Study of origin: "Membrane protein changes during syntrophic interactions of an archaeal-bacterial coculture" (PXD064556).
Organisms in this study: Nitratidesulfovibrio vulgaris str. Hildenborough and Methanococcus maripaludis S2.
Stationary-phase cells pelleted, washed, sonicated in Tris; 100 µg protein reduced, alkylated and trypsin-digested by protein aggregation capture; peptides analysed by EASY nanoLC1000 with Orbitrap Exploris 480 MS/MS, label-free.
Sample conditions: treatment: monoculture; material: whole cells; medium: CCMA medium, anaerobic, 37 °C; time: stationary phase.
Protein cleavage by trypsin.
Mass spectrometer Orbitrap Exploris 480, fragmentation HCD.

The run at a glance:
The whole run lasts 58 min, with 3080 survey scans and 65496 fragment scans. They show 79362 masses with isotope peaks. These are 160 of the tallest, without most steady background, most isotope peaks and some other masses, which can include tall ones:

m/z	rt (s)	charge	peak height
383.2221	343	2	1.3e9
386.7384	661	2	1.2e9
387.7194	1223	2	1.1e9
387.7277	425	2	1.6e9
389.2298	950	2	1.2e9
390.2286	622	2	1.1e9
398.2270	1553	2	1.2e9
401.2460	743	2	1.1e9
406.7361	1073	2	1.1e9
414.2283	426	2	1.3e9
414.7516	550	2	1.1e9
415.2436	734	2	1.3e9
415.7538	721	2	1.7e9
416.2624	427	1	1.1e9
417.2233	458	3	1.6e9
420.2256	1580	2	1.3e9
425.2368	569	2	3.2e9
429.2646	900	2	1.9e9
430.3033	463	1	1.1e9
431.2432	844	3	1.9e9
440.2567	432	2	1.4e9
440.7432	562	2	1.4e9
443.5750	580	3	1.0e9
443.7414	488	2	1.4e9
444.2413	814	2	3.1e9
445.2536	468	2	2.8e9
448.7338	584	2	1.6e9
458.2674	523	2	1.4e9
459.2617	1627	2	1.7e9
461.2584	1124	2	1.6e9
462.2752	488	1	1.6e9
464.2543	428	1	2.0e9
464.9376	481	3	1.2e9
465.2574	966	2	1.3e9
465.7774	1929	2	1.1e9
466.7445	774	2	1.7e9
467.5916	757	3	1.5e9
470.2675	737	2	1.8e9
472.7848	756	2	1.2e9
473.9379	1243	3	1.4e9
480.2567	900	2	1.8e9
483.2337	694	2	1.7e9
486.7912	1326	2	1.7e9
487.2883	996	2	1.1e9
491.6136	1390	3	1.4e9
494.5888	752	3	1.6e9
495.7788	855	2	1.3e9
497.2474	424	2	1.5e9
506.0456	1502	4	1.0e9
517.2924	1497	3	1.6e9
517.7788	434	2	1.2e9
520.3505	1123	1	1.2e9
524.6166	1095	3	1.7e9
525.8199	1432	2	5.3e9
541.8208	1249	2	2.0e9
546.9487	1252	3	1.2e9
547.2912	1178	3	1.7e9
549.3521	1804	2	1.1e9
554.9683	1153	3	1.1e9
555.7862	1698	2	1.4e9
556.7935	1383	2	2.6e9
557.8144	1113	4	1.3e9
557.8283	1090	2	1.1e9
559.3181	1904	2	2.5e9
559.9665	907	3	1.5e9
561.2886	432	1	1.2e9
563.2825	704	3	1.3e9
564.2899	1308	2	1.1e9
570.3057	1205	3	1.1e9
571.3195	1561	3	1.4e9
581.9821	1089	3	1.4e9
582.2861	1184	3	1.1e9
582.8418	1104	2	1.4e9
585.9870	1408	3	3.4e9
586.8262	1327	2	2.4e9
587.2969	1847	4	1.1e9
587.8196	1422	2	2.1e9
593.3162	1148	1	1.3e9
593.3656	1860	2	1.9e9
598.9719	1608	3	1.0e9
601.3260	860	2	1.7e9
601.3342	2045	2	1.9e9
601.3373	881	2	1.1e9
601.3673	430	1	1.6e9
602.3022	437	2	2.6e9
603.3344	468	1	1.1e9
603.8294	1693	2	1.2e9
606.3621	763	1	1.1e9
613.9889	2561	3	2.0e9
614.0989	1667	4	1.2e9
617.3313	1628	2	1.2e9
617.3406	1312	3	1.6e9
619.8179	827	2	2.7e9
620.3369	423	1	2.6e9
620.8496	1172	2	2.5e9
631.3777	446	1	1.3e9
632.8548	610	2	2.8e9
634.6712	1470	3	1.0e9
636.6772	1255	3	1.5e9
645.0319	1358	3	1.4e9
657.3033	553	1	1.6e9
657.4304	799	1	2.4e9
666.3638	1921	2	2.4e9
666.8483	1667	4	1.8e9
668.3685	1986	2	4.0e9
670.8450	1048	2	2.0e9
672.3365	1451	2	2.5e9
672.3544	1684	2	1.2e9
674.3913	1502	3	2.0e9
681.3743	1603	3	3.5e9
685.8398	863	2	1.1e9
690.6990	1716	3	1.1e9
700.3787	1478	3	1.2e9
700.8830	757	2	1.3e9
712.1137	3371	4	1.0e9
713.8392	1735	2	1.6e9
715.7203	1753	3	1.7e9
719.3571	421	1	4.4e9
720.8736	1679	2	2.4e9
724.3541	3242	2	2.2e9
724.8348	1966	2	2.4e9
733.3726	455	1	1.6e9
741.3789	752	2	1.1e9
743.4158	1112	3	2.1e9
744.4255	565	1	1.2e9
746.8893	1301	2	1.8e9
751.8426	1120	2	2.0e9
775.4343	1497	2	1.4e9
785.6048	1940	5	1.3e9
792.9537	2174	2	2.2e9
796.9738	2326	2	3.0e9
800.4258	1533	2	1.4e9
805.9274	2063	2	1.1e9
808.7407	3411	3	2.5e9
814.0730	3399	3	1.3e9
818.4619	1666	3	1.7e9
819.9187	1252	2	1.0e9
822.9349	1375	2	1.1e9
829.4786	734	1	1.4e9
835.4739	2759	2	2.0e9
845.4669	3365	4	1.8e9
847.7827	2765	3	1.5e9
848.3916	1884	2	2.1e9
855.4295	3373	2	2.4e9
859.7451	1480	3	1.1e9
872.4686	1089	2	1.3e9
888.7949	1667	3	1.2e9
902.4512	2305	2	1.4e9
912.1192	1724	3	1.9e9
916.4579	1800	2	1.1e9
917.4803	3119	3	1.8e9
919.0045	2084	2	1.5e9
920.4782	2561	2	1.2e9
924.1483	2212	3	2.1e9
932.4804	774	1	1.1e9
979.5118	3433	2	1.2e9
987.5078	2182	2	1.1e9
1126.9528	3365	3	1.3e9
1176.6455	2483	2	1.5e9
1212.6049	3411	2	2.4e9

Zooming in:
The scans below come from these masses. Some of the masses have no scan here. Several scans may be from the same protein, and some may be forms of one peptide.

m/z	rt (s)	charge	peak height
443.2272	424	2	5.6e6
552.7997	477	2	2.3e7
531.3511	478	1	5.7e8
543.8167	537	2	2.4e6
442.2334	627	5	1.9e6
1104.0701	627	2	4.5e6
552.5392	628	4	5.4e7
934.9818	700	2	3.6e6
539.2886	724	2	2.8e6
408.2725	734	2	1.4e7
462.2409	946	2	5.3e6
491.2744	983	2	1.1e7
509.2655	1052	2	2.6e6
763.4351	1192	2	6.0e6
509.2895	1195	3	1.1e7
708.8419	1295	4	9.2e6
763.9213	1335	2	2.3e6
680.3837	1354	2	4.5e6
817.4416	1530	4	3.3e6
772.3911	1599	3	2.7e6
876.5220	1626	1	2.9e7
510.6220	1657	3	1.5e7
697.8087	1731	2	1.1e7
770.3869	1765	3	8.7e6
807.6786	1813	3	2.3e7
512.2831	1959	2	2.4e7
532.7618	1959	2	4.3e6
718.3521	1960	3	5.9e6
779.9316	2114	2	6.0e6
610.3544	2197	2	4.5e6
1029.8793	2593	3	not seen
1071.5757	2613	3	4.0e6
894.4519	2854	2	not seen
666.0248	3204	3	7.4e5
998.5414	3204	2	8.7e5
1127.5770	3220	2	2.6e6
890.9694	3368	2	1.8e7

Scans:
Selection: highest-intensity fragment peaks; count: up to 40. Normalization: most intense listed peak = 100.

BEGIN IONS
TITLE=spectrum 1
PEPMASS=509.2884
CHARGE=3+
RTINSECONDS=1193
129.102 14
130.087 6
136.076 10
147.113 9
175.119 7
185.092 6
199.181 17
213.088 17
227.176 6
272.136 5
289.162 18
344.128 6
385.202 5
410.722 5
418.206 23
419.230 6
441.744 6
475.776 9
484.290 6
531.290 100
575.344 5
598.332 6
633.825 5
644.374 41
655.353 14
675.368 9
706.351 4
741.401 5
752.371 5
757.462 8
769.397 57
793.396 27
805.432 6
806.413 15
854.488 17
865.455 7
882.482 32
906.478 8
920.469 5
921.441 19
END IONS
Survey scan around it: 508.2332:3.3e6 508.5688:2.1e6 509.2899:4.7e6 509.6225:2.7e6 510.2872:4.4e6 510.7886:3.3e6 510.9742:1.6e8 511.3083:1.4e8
Peak annotations: 175.12 = y1 +R, 289.16 = y2 +N, 418.21 = y3 +E, 531.29 = y4 +I, 644.37 = y5 +I, 757.46 = y6 +L, 484.29 = b4, 598.33 = b5 +N, 655.35 = b6 +G, 769.40 = b7 +N, 385.20 = b7^2+, 882.48 = b8 +L, 441.74 = b8^2+, 272.14 = y2-17, 752.37 = b7-17, 865.46 = b8-17, 741.40 = a7, 854.49 = a8, 199.18 = int LI-28, 227.18 = int LI
Top hit: VRVENGNLIIENR
Conf.: firm, 99%

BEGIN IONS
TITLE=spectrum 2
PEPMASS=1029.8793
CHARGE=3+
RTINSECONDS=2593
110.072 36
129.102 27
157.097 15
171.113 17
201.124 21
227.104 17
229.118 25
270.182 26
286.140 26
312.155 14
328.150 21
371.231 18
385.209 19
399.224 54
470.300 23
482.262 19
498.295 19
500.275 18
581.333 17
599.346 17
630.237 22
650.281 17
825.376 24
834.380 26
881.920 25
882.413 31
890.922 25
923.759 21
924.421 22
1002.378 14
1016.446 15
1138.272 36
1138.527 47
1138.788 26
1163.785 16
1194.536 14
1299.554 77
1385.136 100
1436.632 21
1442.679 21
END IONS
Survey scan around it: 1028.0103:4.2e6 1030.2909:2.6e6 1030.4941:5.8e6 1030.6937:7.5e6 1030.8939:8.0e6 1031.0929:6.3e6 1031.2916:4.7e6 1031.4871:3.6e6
Peak annotations: none made
Top hit: no reliable match

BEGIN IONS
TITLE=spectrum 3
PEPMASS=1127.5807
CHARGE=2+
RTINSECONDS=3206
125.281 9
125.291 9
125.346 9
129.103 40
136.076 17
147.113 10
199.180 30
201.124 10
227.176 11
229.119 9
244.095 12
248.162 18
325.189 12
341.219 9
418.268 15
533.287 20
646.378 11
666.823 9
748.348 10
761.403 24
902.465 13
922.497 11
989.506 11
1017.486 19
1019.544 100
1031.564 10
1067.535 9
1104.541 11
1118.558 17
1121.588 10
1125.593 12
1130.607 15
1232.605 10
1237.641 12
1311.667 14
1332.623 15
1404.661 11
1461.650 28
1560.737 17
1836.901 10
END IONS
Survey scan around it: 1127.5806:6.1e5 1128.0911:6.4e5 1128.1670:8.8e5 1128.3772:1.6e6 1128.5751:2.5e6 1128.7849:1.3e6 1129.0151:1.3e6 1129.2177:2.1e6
Peak annotations: 147.11 = y1 +K, 248.16 = y2 +T, 418.27 = y4 +AV, 533.29 = y5 +D, 646.38 = y6 +L, 1019.54 = y18^2+, 902.47 = b8, 1017.49 = b9 +D, 1332.62 = b12 +ISD, 666.82 = b12^2+, 748.35 = b13^2+ +Y, 1836.90 = b16 +ILD, 129.10 = y1-18, 1118.56 = precursor-18^2+, 199.18 = int IL-28, 201.12 = int SL, 227.18 = int IL, 229.12 = int DI, 136.08 = imm(Y)
Top hit: TDTRESLVDISDYILDAVTK
Conf.: firm, 99%

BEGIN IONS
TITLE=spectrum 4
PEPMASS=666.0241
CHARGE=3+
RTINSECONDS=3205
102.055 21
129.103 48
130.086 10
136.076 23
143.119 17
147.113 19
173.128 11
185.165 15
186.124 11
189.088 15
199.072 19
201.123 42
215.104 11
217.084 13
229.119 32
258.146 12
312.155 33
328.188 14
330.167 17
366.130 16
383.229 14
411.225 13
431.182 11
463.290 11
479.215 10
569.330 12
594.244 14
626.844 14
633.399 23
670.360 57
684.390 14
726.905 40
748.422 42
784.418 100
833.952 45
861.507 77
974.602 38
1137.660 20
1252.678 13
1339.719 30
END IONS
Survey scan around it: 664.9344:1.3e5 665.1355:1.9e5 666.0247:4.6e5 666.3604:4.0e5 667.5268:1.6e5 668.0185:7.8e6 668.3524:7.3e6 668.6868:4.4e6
Peak annotations: 147.11 = y1 +K, 463.29 = y4 +TKS, 633.40 = y6 +AV, 748.42 = y7 +D, 861.51 = y8 +L, 974.60 = y9 +I, 1137.66 = y10 +Y, 569.33 = y10^2+, 1252.68 = y11 +D, 626.84 = y11^2+, 1339.72 = y12 +S, 670.36 = y12^2+, 726.91 = y13^2+ +I, 784.42 = y14^2+ +D, 833.95 = y15^2+ +V, 217.08 = b2 +ES, 330.17 = b3 +L, 129.10 = y1-18, 130.09 = y1-17, 199.07 = b2-18, 312.16 = b3-18, 411.23 = b4-18, 102.06 = a1, 189.09 = a2, 173.13 = int SL-28, 201.12 = int SL, 215.10 = int VD, 229.12 = int DI, 328.19 = int LVD, 366.13 = int SDY, 431.18 = int DISD, 479.22 = int ISDY, 136.08 = imm(Y)
Top hit: ESLVDISDYILDAVTKSK
Conf.: firm, 99%

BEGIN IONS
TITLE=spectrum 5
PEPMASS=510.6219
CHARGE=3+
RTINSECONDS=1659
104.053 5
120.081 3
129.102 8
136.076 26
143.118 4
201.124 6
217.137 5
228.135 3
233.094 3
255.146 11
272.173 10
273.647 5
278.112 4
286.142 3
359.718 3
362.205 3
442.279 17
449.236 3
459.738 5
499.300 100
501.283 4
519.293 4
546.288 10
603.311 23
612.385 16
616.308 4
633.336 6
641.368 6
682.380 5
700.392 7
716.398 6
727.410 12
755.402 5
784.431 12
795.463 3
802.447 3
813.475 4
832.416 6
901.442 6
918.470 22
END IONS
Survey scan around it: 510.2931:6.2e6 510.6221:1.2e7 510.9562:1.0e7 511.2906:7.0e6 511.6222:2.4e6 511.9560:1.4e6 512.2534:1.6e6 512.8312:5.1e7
Peak annotations: 272.17 = y2 +PR, 442.28 = y4 +GI, 499.30 = y5 +G, 612.39 = y6 +I, 727.41 = y7 +D, 784.43 = y8 +G, 278.11 = b2 +YN, 519.29 = b4 +KL, 633.34 = b5 +N, 918.47 = b8 +LGD, 459.74 = b8^2+, 255.15 = y2-17, 501.28 = b4-18, 616.31 = b5-17, 901.44 = b8-17, 228.14 = int LN, 286.14 = int LGD, 136.08 = imm(Y)
Top hit: YNKLNLGDIGGIPR
Conf.: firm, 99%

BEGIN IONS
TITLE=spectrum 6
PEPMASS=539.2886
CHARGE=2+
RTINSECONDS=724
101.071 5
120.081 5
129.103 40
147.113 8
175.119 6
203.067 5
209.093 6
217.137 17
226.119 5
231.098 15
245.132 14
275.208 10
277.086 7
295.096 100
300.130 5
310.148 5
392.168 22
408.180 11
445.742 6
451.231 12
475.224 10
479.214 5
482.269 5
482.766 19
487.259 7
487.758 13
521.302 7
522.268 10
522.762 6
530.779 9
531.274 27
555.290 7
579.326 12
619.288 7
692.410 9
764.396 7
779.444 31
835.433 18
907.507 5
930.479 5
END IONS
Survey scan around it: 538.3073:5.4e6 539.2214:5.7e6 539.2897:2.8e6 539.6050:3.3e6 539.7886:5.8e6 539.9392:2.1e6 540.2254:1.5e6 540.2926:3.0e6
Peak annotations: 147.11 = y1 +K, 764.40 = y6, 835.43 = y7 +A, 482.27 = y8^2+ +K, 129.10 = y1-18, 226.12 = b2-17, 530.78 = precursor-17^2+, 120.08 = imm(F)
Top hit: NKANENLFK
Conf.: good, 90%
Further peaks fit a co-eluting peptide: NGQSLKFER [z=2] - 175.12 = y1, 300.13 = b3, 451.23 = y3, 579.33 = y4, 692.41 = y5, 779.44 = y6, 907.51 = y7

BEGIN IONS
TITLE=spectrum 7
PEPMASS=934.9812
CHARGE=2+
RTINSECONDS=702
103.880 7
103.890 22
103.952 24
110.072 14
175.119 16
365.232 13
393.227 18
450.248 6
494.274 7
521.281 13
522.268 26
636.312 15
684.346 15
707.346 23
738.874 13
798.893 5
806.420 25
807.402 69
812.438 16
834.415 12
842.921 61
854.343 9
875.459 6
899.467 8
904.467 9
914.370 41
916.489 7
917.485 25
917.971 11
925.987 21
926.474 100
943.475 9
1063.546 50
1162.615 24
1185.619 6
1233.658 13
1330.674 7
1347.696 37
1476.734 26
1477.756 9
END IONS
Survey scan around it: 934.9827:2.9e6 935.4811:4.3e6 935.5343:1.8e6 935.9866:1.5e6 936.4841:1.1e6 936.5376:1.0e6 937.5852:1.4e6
Peak annotations: none made
Top hit: unknown

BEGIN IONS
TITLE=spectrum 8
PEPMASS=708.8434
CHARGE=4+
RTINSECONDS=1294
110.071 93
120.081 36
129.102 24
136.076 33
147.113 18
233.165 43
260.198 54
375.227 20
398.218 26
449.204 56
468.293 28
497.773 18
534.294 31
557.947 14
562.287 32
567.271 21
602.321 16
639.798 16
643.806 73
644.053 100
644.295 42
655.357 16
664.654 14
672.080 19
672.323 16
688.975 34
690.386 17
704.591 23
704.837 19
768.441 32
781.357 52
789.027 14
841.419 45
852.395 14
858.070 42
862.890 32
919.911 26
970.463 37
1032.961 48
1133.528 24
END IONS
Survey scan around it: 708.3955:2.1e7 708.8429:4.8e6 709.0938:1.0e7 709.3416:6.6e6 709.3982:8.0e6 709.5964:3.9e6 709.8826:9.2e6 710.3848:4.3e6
Peak annotations: 147.11 = y1 +K, 260.20 = y2 +L, 468.29 = y4 +AH, 841.42 = y8, 970.46 = y9 +E, 1133.53 = y10 +Y, 567.27 = y10^2+, 781.36 = y14^2+, 862.89 = y15^2+ +Y, 919.91 = y16^2+ +N, 1032.96 = y18^2+ +PE, 688.98 = y18^3+, 858.07 = y22^3+, 643.81 = y22^4+, 398.22 = b3 +FLH, 655.36 = b5 +EK, 768.44 = b6 +I, 497.77 = b8^2+ +PE, 664.65 = b16^3+, 789.03 = b20^3+, 129.10 = y1-18, 233.17 = a2, 704.59 = precursor-17^4+, 110.07 = imm(H), 120.08 = imm(F), 136.08 = imm(Y), 644.05 = y22^4+ 13C, 704.84 = precursor-17^4+ 13C
Top hit: FLHEKIPENYGFSHYEGNSDAHLK
Conf.: firm, 99%

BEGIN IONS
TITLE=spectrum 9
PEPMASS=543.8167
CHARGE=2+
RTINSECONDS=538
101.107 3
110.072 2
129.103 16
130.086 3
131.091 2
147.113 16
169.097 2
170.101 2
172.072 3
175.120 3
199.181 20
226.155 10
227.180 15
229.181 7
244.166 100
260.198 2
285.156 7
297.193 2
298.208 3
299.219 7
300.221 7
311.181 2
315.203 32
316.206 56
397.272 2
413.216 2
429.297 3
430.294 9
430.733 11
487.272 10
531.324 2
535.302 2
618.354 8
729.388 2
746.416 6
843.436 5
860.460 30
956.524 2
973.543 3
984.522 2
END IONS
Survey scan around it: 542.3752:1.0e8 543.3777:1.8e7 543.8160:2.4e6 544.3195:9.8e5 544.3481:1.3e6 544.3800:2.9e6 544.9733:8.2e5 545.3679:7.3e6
Peak annotations: 147.11 = y1 +K, 531.32 = y4 +IRD, 618.35 = y5 +S, 746.42 = y6 +Q, 860.46 = y7 +N, 430.73 = y7^2+, 973.54 = y8 +I, 487.27 = y8^2+, 129.10 = y1-18, 130.09 = y1-17, 729.39 = y6-17, 843.44 = y7-17, 956.52 = y8-17, 199.18 = a2, 535.30 = precursor-17^2+, 101.11 = imm(K)
Top hit: IINQSIRDK
Conf.: firm, 98%

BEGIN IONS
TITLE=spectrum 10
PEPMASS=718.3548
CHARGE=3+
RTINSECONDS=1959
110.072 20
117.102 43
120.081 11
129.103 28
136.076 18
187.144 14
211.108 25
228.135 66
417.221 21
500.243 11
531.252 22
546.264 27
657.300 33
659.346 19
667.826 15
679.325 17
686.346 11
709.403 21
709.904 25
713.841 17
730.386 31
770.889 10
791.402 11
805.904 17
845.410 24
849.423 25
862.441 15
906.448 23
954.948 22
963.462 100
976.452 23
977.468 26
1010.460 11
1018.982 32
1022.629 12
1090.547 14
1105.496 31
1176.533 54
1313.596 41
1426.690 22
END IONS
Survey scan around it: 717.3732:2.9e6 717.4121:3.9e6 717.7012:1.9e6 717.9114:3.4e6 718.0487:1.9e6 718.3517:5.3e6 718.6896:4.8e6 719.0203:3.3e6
Peak annotations: 417.22 = y4, 546.26 = y5 +E, 659.35 = y6 +L, 730.39 = y7 +A, 845.41 = y8 +D, 976.45 = y9 +M, 1105.50 = y10 +E, 1176.53 = y11 +A, 1313.60 = y12 +H, 657.30 = y12^2+, 1426.69 = y13 +L, 713.84 = y13^2+, 805.90 = y15^2+ +AI, 849.42 = y16^2+ +S, 906.45 = y17^2+ +N, 963.46 = y18^2+ +N, 228.14 = b2 +VQ, 954.95 = y18-17^2+, 1018.98 = y19-17^2+, 211.11 = b2-17, 110.07 = imm(H)
Top hit: VQNNSAILHAEMDALENAGR
Conf.: firm, 99%

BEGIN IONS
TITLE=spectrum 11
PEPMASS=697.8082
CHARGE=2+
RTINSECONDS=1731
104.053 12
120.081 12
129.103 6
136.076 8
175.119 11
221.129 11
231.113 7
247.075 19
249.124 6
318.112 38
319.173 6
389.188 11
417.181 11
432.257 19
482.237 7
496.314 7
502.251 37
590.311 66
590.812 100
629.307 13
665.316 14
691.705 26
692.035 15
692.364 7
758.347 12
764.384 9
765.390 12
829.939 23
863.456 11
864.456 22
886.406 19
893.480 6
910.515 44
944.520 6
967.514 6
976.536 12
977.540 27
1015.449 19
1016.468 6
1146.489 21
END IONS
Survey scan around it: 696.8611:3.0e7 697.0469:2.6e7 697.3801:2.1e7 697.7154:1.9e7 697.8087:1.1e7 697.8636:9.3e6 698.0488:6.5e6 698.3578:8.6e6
Peak annotations: 175.12 = y1 +R, 319.17 = y3 +SG, 482.24 = y4 +Y, 629.31 = y5 +F, 758.35 = y6 +E, 886.41 = y7 +Q, 1015.45 = y8 +E, 1146.49 = y9 +M, 249.12 = b2 +FT, 231.11 = b2-18, 221.13 = a2, 104.05 = imm(M), 120.08 = imm(F), 136.08 = imm(Y)
Top hit: FTMEQEFYSGR
Conf.: firm, 99%
Further peaks fit a co-eluting peptide: MDAVIVVYPEEK [z=2] - 247.08 = b2, 318.11 = b3, 417.18 = b4, 502.25 = y4, 665.32 = y5, 764.38 = y6, 863.46 = y7, 976.54 = y8

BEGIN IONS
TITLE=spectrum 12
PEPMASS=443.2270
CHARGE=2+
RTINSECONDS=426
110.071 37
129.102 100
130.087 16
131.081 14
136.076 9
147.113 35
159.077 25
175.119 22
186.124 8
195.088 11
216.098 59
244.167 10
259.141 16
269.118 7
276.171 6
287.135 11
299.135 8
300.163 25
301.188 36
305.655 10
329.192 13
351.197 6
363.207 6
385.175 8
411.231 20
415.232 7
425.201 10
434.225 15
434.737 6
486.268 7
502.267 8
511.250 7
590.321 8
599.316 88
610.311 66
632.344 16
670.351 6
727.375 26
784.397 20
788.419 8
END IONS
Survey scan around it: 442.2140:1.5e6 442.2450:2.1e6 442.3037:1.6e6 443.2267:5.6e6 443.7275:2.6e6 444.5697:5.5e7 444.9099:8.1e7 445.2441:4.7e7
Peak annotations: 147.11 = y1 +K, 511.25 = y4 +NYS, 610.31 = y5 +V, 129.10 = y1-18, 130.09 = y1-17, 411.23 = precursor-64^2+, 434.23 = precursor-18^2+, 136.08 = imm(Y)
Top hit: M(+15.99)KVNYSK
Conf.: tentative, 60%

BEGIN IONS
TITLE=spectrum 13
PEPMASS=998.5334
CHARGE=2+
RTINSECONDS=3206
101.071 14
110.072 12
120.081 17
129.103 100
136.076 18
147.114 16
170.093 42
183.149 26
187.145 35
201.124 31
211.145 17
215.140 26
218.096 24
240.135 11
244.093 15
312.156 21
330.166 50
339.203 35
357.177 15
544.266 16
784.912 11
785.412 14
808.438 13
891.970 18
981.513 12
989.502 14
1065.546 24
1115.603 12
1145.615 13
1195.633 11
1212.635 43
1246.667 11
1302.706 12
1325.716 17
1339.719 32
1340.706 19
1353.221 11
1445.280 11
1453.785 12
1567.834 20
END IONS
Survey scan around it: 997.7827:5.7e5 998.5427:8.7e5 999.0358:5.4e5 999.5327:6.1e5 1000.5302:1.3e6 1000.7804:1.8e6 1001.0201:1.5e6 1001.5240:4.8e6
Same neutral mass as scan 4, at another charge and at about the same time. Shared peaks include that scan's b3, y1 and y12.
Peak annotations: 147.11 = y1 +K, 1339.72 = y12, 1567.83 = y14 +DI, 330.17 = b3 +ESL, 544.27 = b5 +VD, 129.10 = y1-18, 312.16 = b3-18, 136.08 = imm(Y)
Top hit: ESLVDISDYILDAVTKSK
Conf.: good, 90%

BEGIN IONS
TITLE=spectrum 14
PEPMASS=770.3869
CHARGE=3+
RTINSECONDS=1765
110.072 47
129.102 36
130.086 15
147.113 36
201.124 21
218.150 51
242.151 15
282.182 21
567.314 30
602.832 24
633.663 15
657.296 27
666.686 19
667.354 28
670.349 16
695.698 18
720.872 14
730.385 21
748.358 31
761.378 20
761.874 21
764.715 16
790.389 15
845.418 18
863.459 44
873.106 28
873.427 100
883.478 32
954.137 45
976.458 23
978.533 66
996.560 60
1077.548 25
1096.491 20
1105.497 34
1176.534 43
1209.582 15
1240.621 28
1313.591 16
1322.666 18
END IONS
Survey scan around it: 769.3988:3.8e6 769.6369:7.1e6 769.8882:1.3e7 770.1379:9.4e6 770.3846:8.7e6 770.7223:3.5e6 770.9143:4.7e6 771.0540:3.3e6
Compared with scan 10, this peptide measures about 156.10 Da heavier. Shared peaks include that scan's y7, y8, y9, y10, y11, y12 and y12^2+.
Peak annotations: 730.39 = y7, 845.42 = y8 +D, 976.46 = y9 +M, 1105.50 = y10 +E, 1176.53 = y11 +A, 1313.59 = y12 +H, 657.30 = y12^2+, 883.48 = b8, 996.56 = b9 +L, 567.31 = b10^2+ +H, 602.83 = b11^2+ +A, 667.35 = b12^2+ +E, 790.39 = b14^2+ +MD, 761.38 = y14-18^2+, 761.87 = y14-17^2+, 764.72 = precursor-17^3+, 110.07 = imm(H)
Top hit: RVQNNSAILHAEMDALENAGR
Conf.: good, 90%

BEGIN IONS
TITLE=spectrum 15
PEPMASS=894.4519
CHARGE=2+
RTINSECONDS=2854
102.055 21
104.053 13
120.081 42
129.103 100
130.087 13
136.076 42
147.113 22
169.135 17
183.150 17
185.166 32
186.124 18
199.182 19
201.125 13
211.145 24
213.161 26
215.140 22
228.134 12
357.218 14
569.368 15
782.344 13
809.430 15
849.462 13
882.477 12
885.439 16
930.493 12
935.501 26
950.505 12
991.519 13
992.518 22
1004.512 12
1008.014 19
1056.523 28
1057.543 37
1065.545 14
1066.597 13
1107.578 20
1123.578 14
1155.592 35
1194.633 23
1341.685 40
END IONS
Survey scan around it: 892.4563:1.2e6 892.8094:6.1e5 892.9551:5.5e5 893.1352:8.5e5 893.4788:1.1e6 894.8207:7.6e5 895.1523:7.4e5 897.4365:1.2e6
Peak annotations: none made
Top hit: none found

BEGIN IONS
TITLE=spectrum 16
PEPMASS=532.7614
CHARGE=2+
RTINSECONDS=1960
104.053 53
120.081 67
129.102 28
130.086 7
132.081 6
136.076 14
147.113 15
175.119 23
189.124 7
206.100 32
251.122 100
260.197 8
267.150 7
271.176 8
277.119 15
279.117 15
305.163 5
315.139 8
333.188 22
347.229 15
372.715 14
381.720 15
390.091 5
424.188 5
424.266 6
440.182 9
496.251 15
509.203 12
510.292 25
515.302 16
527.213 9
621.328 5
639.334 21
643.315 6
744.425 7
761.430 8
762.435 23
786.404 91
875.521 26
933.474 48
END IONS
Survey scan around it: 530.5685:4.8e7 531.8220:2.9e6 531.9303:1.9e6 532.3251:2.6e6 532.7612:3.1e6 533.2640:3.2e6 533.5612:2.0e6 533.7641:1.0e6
Peak annotations: 147.11 = y1 +K, 260.20 = y2 +I, 347.23 = y3 +S, 510.29 = y4 +Y, 639.33 = y5 +E, 786.40 = y6 +F, 933.47 = y7 +F, 279.12 = b2 +MF, 129.10 = y1-18, 130.09 = y1-17, 621.33 = y5-18, 251.12 = a2, 277.12 = int FE, 424.19 = int FFE, 440.18 = int FEY, 527.21 = int FEYS, 104.05 = imm(M), 120.08 = imm(F), 136.08 = imm(Y)
Top hit: MFFEYSIK
Conf.: firm, 99%

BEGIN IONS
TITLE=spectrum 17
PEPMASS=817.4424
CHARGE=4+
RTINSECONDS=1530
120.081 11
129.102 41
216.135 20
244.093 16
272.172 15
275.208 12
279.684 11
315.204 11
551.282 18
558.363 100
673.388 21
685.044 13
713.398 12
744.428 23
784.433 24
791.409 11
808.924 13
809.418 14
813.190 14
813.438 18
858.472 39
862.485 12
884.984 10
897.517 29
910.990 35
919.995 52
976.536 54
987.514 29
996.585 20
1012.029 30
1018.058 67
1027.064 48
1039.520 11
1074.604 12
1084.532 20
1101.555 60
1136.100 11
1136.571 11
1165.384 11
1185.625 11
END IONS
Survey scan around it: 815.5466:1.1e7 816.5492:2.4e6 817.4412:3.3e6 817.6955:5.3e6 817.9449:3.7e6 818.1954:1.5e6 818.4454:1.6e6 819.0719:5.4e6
Peak annotations: 275.21 = y2 +KK, 558.36 = y5 +PSV, 279.68 = y5^2+, 673.39 = y6 +D, 744.43 = y7 +A, 858.47 = y8 +N, 987.51 = y9 +E, 1101.56 = y10 +N, 551.28 = y10^2+, 1012.03 = y19^2+, 1185.63 = y22^2+ +VFT, 216.14 = b2 +SK, 315.20 = b3 +V, 713.40 = b7, 784.43 = b8 +A, 897.52 = b9 +I, 996.59 = b10 +V, 920.00 = b18^2+, 976.54 = b19^2+ +I, 1027.06 = b20^2+ +T, 685.04 = b20^3+, 129.10 = y1-18, 1084.53 = y10-17, 910.99 = b18-18^2+, 1018.06 = b20-18^2+, 1074.60 = b21-18^2+, 813.19 = precursor-17^4+, 244.09 = int NE, 120.08 = imm(F), 813.44 = precursor-17^4+ 13C
Top hit: SKVQNGVAIVFTPHTTSAITINENADPSVKK
Conf.: firm, 99%

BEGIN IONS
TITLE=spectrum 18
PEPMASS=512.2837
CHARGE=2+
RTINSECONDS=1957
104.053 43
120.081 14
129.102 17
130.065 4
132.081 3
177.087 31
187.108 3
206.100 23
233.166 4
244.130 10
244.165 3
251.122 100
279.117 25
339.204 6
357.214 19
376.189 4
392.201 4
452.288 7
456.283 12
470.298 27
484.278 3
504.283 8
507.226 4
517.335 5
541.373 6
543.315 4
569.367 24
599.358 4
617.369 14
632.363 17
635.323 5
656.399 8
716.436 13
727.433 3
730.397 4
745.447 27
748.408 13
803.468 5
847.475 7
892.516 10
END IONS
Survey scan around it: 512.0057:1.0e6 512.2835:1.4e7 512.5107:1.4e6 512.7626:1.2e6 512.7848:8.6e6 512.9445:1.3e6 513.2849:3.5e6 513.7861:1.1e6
Peak annotations: none made
Top hit: unassigned

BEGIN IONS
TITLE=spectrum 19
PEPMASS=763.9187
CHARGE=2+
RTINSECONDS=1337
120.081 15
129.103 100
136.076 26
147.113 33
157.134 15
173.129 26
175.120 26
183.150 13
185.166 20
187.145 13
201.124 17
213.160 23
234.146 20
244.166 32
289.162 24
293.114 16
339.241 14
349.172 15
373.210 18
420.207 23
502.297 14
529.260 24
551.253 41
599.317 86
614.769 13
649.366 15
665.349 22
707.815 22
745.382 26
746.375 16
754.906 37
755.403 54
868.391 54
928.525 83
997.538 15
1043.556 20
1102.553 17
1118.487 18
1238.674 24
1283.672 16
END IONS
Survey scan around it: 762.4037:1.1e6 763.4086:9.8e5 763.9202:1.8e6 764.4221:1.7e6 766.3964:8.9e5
Peak annotations: 175.12 = y1 +R, 289.16 = y2 +N, 928.53 = y8, 1043.56 = y9 +N(+0.98), 599.32 = b5, 1238.67 = b11, 754.91 = precursor-18^2+, 755.40 = precursor-17^2+
Top hit: VRVEN(+0.98)GNLIIENR
Conf.: tentative, 45%

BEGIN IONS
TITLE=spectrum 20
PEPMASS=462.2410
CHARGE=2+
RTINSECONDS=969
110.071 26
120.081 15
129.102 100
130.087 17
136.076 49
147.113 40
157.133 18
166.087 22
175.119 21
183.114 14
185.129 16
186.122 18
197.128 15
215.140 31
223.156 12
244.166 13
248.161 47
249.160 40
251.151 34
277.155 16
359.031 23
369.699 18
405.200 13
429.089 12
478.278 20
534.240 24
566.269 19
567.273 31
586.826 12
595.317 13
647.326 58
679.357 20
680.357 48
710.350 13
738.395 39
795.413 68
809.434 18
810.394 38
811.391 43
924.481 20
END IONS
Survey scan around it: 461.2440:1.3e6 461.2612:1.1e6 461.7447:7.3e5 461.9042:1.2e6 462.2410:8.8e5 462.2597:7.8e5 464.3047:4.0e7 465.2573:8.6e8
Peak annotations: 147.11 = y1 +K, 405.20 = y3 +EE, 534.24 = y4 +E, 647.33 = y5 +I, 810.39 = y6 +Y, 277.16 = b2 +LY, 129.10 = y1-18, 130.09 = y1-17, 249.16 = a2, 136.08 = imm(Y)
Top hit: LYIEEEK
Conf.: good, 90%

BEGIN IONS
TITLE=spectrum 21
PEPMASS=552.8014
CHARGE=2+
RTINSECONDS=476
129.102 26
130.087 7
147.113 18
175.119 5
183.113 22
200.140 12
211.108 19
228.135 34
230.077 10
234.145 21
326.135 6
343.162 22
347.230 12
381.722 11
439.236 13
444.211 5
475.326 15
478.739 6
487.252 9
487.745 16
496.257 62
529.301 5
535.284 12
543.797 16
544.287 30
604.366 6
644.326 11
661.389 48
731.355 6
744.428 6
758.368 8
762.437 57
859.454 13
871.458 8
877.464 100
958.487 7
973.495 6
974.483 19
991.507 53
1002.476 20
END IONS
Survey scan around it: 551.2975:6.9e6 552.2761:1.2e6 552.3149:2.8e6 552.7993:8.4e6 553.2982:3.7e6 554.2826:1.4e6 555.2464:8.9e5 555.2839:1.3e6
Peak annotations: 147.11 = y1 +K, 234.15 = y2 +S, 347.23 = y3 +L, 475.33 = y4 +K, 604.37 = y5 +E, 661.39 = y6 +G, 762.44 = y7 +T, 381.72 = y7^2+, 877.46 = y8 +D, 439.24 = y8^2+, 991.51 = y9 +N, 496.26 = y9^2+, 228.14 = b2 +LN, 343.16 = b3 +D, 444.21 = b4 +T, 758.37 = b7 +GEK, 871.46 = b8 +L, 958.49 = b9 +S, 129.10 = y1-18, 130.09 = y1-17, 744.43 = y7-18, 859.45 = y8-18, 973.50 = y9-18, 974.48 = y9-17, 487.25 = y9-18^2+, 487.75 = y9-17^2+, 211.11 = b2-17, 326.14 = b3-17, 200.14 = a2, 543.80 = precursor-18^2+, 544.29 = precursor-17^2+, 230.08 = int ND
Top hit: LNDTGEKLSK
Conf.: firm, 99%

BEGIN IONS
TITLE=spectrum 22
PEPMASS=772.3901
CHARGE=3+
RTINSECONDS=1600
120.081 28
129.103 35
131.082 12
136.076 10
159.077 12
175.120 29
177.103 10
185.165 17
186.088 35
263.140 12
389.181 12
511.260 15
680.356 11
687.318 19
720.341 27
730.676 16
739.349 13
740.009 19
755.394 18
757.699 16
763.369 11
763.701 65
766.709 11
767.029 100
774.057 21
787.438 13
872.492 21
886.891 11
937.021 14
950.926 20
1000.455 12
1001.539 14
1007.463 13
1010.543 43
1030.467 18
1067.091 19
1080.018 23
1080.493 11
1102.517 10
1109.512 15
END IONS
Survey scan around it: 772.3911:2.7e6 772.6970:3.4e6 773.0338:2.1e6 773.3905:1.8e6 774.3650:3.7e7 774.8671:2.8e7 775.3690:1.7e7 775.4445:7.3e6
Peak annotations: none made
Top hit: no reliable match

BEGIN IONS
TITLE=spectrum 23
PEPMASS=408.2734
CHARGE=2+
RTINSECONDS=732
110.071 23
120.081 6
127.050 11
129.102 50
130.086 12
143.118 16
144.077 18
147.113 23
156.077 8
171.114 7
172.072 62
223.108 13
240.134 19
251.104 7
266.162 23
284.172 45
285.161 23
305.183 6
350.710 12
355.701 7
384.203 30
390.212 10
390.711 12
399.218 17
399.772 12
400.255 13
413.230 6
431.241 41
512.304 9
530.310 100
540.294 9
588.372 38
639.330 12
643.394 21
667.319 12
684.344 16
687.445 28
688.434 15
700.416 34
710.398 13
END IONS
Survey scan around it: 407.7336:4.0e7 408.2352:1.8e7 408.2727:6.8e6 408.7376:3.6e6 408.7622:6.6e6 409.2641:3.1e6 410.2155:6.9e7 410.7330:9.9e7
Peak annotations: 147.11 = y1 +K, 305.18 = y3 +GT, 588.37 = y6 +GLL, 687.45 = y7 +V, 129.10 = y1-18, 130.09 = y1-17, 400.26 = y4-18
Top hit: KVGLLGTK
Conf.: good, 90%
Further peaks fit a co-eluting peptide: NGIVFHK [z=2] - 172.07 = b2, 284.17 = y2, 431.24 = y3, 530.31 = y4, 643.39 = y5, 700.42 = y6

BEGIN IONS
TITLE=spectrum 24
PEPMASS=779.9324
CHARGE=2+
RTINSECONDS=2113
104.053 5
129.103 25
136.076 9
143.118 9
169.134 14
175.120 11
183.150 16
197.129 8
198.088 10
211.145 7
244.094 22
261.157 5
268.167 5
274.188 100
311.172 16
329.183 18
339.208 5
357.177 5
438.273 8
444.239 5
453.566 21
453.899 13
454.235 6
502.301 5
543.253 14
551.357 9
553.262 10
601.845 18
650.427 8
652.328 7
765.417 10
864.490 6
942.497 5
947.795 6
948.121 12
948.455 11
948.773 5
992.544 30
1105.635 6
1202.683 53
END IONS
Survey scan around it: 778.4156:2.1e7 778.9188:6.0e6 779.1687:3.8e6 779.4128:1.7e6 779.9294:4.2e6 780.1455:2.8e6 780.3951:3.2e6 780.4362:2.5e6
Peak annotations: 261.16 = y2 +NK, 553.26 = y4 +YE, 652.33 = y5 +V, 765.42 = y6 +L, 864.49 = y7 +V, 992.54 = y9 +GA, 1105.64 = y10 +I, 1202.68 = y11 +P, 601.85 = y11^2+, 244.09 = b3 +EGG, 357.18 = b4 +I, 454.24 = b5 +P, 129.10 = y1-18, 329.18 = a4, 268.17 = int GIP, 438.27 = int PIGAV, 551.36 = int PIGAVL, 136.08 = imm(Y)
Top hit: EGGIPIGAVLVYENK
Conf.: firm, 99%

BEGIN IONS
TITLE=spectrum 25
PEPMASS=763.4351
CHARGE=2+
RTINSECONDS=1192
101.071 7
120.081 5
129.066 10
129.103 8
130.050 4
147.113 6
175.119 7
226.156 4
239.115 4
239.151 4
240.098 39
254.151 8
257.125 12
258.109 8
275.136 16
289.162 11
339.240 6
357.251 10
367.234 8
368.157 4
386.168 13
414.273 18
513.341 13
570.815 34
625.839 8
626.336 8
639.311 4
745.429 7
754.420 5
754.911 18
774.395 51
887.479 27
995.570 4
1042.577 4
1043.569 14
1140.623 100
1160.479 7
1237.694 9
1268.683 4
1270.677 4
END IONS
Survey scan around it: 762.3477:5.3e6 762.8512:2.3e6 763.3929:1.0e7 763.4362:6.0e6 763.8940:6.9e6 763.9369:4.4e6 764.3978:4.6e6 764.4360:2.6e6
Peak annotations: 175.12 = y1 +R, 289.16 = y2 +N, 1042.58 = y9, 1270.68 = y11 +VE, 995.57 = b9, 1237.69 = b11 +IE, 239.15 = b2-17, 754.42 = precursor-18^2+, 754.91 = precursor-17^2+
Top hit: VRVENGNLIIENR
Conf.: good, 90%

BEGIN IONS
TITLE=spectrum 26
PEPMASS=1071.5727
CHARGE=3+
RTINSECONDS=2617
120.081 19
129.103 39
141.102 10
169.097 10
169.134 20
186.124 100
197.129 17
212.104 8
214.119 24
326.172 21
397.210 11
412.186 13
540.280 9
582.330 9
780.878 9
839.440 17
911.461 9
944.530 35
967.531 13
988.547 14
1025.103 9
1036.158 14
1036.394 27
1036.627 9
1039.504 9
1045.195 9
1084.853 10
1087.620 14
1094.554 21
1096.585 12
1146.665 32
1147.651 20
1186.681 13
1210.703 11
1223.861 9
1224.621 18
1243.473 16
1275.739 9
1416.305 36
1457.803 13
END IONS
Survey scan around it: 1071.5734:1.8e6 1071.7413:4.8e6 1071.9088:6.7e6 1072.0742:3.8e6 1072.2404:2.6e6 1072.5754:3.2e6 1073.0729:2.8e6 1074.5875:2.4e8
Peak annotations: none made
Top hit: none found

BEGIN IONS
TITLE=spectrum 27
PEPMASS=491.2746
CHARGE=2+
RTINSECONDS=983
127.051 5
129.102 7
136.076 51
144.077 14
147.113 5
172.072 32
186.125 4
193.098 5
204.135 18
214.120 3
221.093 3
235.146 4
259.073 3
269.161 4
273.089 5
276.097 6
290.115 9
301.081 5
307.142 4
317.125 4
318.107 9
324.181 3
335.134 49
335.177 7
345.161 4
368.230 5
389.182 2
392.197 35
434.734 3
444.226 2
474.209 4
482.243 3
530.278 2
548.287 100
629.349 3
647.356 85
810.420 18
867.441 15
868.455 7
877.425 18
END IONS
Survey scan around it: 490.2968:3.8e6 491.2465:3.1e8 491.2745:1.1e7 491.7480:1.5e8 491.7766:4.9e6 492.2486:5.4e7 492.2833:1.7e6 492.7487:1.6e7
Peak annotations: none made
Top hit: none found
Seems to contain ions of: NGYVGVGMGK [z=2] - 147.11 = y1, 172.07 = b2, 204.14 = y2, 335.13 = b3, 335.18 = y3, 392.20 = y4, 548.29 = y6, 647.36 = y7, 810.42 = y8, 867.44 = y9

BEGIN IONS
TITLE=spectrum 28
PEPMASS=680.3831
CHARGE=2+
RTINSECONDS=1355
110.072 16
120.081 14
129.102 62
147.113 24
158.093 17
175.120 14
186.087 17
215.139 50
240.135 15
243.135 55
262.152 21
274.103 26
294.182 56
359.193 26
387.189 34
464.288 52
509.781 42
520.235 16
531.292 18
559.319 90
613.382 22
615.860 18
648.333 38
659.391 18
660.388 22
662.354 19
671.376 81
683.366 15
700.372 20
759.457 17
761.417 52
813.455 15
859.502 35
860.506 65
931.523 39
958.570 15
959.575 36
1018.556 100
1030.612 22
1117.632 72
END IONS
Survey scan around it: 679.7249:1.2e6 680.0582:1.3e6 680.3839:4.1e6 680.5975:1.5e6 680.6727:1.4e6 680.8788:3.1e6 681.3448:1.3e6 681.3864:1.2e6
Peak annotations: 175.12 = y1 +R, 262.15 = y2 +S, 520.24 = y4 +EE, 648.33 = y5 +K, 761.42 = y6 +I, 931.52 = y8 +GI, 1018.56 = y9 +S, 509.78 = y9^2+, 1117.63 = y10 +V, 559.32 = y10^2+, 615.86 = y11^2+ +L, 243.14 = b2 +EL, 158.09 = y1-17, 215.14 = a2, 671.38 = precursor-18^2+, 387.19 = int KEE
Top hit: ELVSGIIKEESR
Conf.: firm, 99%

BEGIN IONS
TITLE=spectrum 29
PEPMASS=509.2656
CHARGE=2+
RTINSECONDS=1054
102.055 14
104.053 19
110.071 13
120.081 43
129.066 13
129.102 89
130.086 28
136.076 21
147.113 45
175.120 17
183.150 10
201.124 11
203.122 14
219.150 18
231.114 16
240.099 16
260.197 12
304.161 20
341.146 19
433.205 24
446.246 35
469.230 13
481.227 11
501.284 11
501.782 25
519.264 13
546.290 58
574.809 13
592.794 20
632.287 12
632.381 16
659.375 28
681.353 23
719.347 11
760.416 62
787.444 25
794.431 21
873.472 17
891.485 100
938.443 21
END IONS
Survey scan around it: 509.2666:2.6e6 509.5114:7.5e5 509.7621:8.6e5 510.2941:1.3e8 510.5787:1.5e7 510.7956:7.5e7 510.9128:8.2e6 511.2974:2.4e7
Peak annotations: 175.12 = y1 +R, 304.16 = y2 +E, 433.21 = y3 +E, 546.29 = y4 +L, 659.38 = y5 +L, 760.42 = y6 +T, 240.10 = b2-18, 341.15 = b3-18, 102.06 = a1
Top hit: EQTLLEER
Conf.: firm, 99%

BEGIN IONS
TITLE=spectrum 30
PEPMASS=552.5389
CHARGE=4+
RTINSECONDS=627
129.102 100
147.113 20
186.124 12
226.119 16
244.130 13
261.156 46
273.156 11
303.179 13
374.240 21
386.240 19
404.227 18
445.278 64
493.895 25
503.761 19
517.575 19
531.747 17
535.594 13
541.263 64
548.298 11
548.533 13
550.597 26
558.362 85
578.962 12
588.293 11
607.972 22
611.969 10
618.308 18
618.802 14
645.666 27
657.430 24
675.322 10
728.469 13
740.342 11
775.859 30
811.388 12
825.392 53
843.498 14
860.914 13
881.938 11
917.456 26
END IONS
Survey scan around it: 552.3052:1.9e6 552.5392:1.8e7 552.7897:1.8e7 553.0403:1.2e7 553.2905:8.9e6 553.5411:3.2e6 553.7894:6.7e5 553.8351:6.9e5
Peak annotations: 147.11 = y1 +K, 261.16 = y2 +N, 374.24 = y3 +I, 843.50 = y8, 618.31 = b12^2+, 917.46 = b18^2+, 129.10 = y1-18, 244.13 = y2-17
Top hit: TM(+15.99)ASSRASSLQVEGLLADINK
Conf.: good, 85%

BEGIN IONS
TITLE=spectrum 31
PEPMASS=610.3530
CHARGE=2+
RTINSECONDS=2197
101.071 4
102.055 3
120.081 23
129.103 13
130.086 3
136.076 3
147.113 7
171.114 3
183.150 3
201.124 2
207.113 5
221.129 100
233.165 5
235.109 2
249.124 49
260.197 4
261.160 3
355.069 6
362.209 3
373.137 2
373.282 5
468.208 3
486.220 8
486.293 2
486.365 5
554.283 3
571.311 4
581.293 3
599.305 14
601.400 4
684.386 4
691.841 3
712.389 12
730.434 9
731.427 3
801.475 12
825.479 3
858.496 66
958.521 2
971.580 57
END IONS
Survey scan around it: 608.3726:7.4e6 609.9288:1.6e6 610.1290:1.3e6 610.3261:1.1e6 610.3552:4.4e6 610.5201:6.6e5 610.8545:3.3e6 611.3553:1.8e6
Peak annotations: 147.11 = y1 +K, 260.20 = y2 +I, 373.28 = y3 +L, 486.37 = y4 +L, 601.40 = y5 +D, 730.43 = y6 +E, 801.48 = y7 +A, 858.50 = y8 +G, 971.58 = y9 +L, 486.29 = y9^2+, 249.12 = b2 +TF, 362.21 = b3 +L, 129.10 = y1-18, 130.09 = y1-17, 221.13 = a2, 171.11 = int LG, 233.17 = int FL-28, 261.16 = int FL, 373.14 = int GAED, 102.06 = imm(E), 120.08 = imm(F)
Top hit: TFLGAEDLLIK
Conf.: tentative, 50%
Could also be: TFLGAEDLLLK (tentative, 50%)

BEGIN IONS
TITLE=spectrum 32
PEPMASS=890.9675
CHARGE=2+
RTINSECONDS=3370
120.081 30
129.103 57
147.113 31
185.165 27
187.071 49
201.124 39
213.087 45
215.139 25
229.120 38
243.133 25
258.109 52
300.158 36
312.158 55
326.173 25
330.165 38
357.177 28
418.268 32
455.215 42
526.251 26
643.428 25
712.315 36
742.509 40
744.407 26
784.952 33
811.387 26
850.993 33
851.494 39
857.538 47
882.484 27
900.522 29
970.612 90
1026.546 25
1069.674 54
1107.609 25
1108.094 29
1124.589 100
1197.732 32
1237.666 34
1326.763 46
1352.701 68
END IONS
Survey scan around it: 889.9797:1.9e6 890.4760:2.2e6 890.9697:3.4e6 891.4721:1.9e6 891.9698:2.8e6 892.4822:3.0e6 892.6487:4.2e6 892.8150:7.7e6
Against scan 4, the neutral mass is about 215.13 Da lighter. Shared peaks include scan 4's b3 and y1. Moved by the same mass: scan 4's y6 to 418.27 (y4 here), y12 to 1124.59 (y10 here).
Peak annotations: 147.11 = y1 +K, 418.27 = y4 +AVT, 1124.59 = y10, 1237.67 = y11 +I, 1352.70 = y12 +D, 330.17 = b3 +ESL, 129.10 = y1-18, 312.16 = b3-18, 526.25 = b5-18, 300.16 = int LDA
Top hit: ESLVDISDYILDAVTK
Conf.: good, 90%

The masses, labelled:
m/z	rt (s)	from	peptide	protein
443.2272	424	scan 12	M(+15.99)KVNYSK (uncertain)	Ferredoxin (Q6M082), if the peptide is right
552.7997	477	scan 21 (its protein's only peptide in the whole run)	LNDTGEKLSK	Metal-binding protein (Q6LXR2) (rests on one peptide)
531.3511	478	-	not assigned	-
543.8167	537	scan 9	IINQSIRDK	Asp/Glu racemase:Aspartate racemase (Q6LZ90)
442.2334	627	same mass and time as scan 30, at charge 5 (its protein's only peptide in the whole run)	TM(+15.99)ASSRASSLQVEGLLADINK	Arginine N-succinyltransferase, beta subunit, putative (Q72BP2) (rests on one peptide)
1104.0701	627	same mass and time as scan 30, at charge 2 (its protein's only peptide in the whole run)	TM(+15.99)ASSRASSLQVEGLLADINK	Arginine N-succinyltransferase, beta subunit, putative (Q72BP2) (rests on one peptide)
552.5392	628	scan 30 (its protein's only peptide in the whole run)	TM(+15.99)ASSRASSLQVEGLLADINK	Arginine N-succinyltransferase, beta subunit, putative (Q72BP2) (rests on one peptide)
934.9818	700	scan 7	not assigned	-
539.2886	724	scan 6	NKANENLFK	Putative dinG ATP-dependent helicase (Q6LXX6)
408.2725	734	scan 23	KVGLLGTK	Asp/Glu racemase:Aspartate racemase (Q6LZ90)
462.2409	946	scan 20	LYIEEEK	Ferredoxin (Q6M082)
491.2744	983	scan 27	not assigned	-
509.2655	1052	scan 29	EQTLLEER	Putative dinG ATP-dependent helicase (Q6LXX6)
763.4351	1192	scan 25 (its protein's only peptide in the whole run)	VRVENGNLIIENR	ehaQ (rests on one peptide)
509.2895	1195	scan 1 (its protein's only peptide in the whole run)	VRVENGNLIIENR	ehaQ (rests on one peptide)
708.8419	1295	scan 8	FLHEKIPENYGFSHYEGNSDAHLK	Secondary thiamine-phosphate synthase enzyme (Q6LY61)
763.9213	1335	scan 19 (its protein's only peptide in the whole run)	VRVEN(+0.98)GNLIIENR (only a guess)	ehaQ, if the peptide is right (rests on one peptide)
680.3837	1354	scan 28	ELVSGIIKEESR	Asp/Glu racemase:Aspartate racemase (Q6LZ90)
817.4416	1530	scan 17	SKVQNGVAIVFTPHTTSAITINENADPSVKK	Secondary thiamine-phosphate synthase enzyme (Q6LY61)
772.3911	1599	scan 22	not assigned	-
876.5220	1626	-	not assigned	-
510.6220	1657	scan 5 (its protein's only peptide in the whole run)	YNKLNLGDIGGIPR	hcp (rests on one peptide)
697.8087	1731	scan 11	FTMEQEFYSGR	Asp/Glu racemase:Aspartate racemase (Q6LZ90)
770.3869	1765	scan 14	RVQNNSAILHAEMDALENAGR	Cytidine/deoxycytidylate deaminase, zinc-binding region related protein (Q6LYW6)
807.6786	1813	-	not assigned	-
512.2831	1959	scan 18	not assigned	-
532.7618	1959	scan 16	MFFEYSIK	Secondary thiamine-phosphate synthase enzyme (Q6LY61)
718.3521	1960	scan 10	VQNNSAILHAEMDALENAGR	Cytidine/deoxycytidylate deaminase, zinc-binding region related protein (Q6LYW6)
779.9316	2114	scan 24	EGGIPIGAVLVYENK	Cytidine/deoxycytidylate deaminase, zinc-binding region related protein (Q6LYW6)
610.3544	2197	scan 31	TFLGAEDLLIK (I or L uncertain)	Cytidine/deoxycytidylate deaminase, zinc-binding region related protein (Q6LYW6)
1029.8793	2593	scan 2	not assigned	-
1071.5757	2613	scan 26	not assigned	-
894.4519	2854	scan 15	not assigned	-
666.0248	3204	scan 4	ESLVDISDYILDAVTKSK	Secondary thiamine-phosphate synthase enzyme (Q6LY61)
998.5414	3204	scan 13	ESLVDISDYILDAVTKSK	Secondary thiamine-phosphate synthase enzyme (Q6LY61)
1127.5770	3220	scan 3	TDTRESLVDISDYILDAVTK	Secondary thiamine-phosphate synthase enzyme (Q6LY61)
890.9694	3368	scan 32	ESLVDISDYILDAVTK	Secondary thiamine-phosphate synthase enzyme (Q6LY61)

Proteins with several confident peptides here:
- Scans 3, 4, 8, 13, 16, 17 and 32: 6 peptides of Secondary thiamine-phosphate synthase enzyme (MMP1130, Q6LY61). These scans cover residues 1-59 and 64-87 of its 132 residues.
- Scans 6 and 29: 2 peptides of Putative dinG ATP-dependent helicase (MMP1219, Q6LXX6). These scans cover residues 457-465 and 563-570 of its 669 residues.
- Scans 9, 11, 23 and 28: 4 peptides of Asp/Glu racemase:Aspartate racemase (MMP0739, Q6LZ90). These scans cover residues 21-29, 119-137 and 164-175 of its 234 residues.
- Scans 10, 14, 24 and 31: 4 peptides of Cytidine/deoxycytidylate deaminase, zinc-binding region related protein (MMP0869, Q6LYW6). These scans cover residues 14-28, 37-57 and 97-107 of its 141 residues.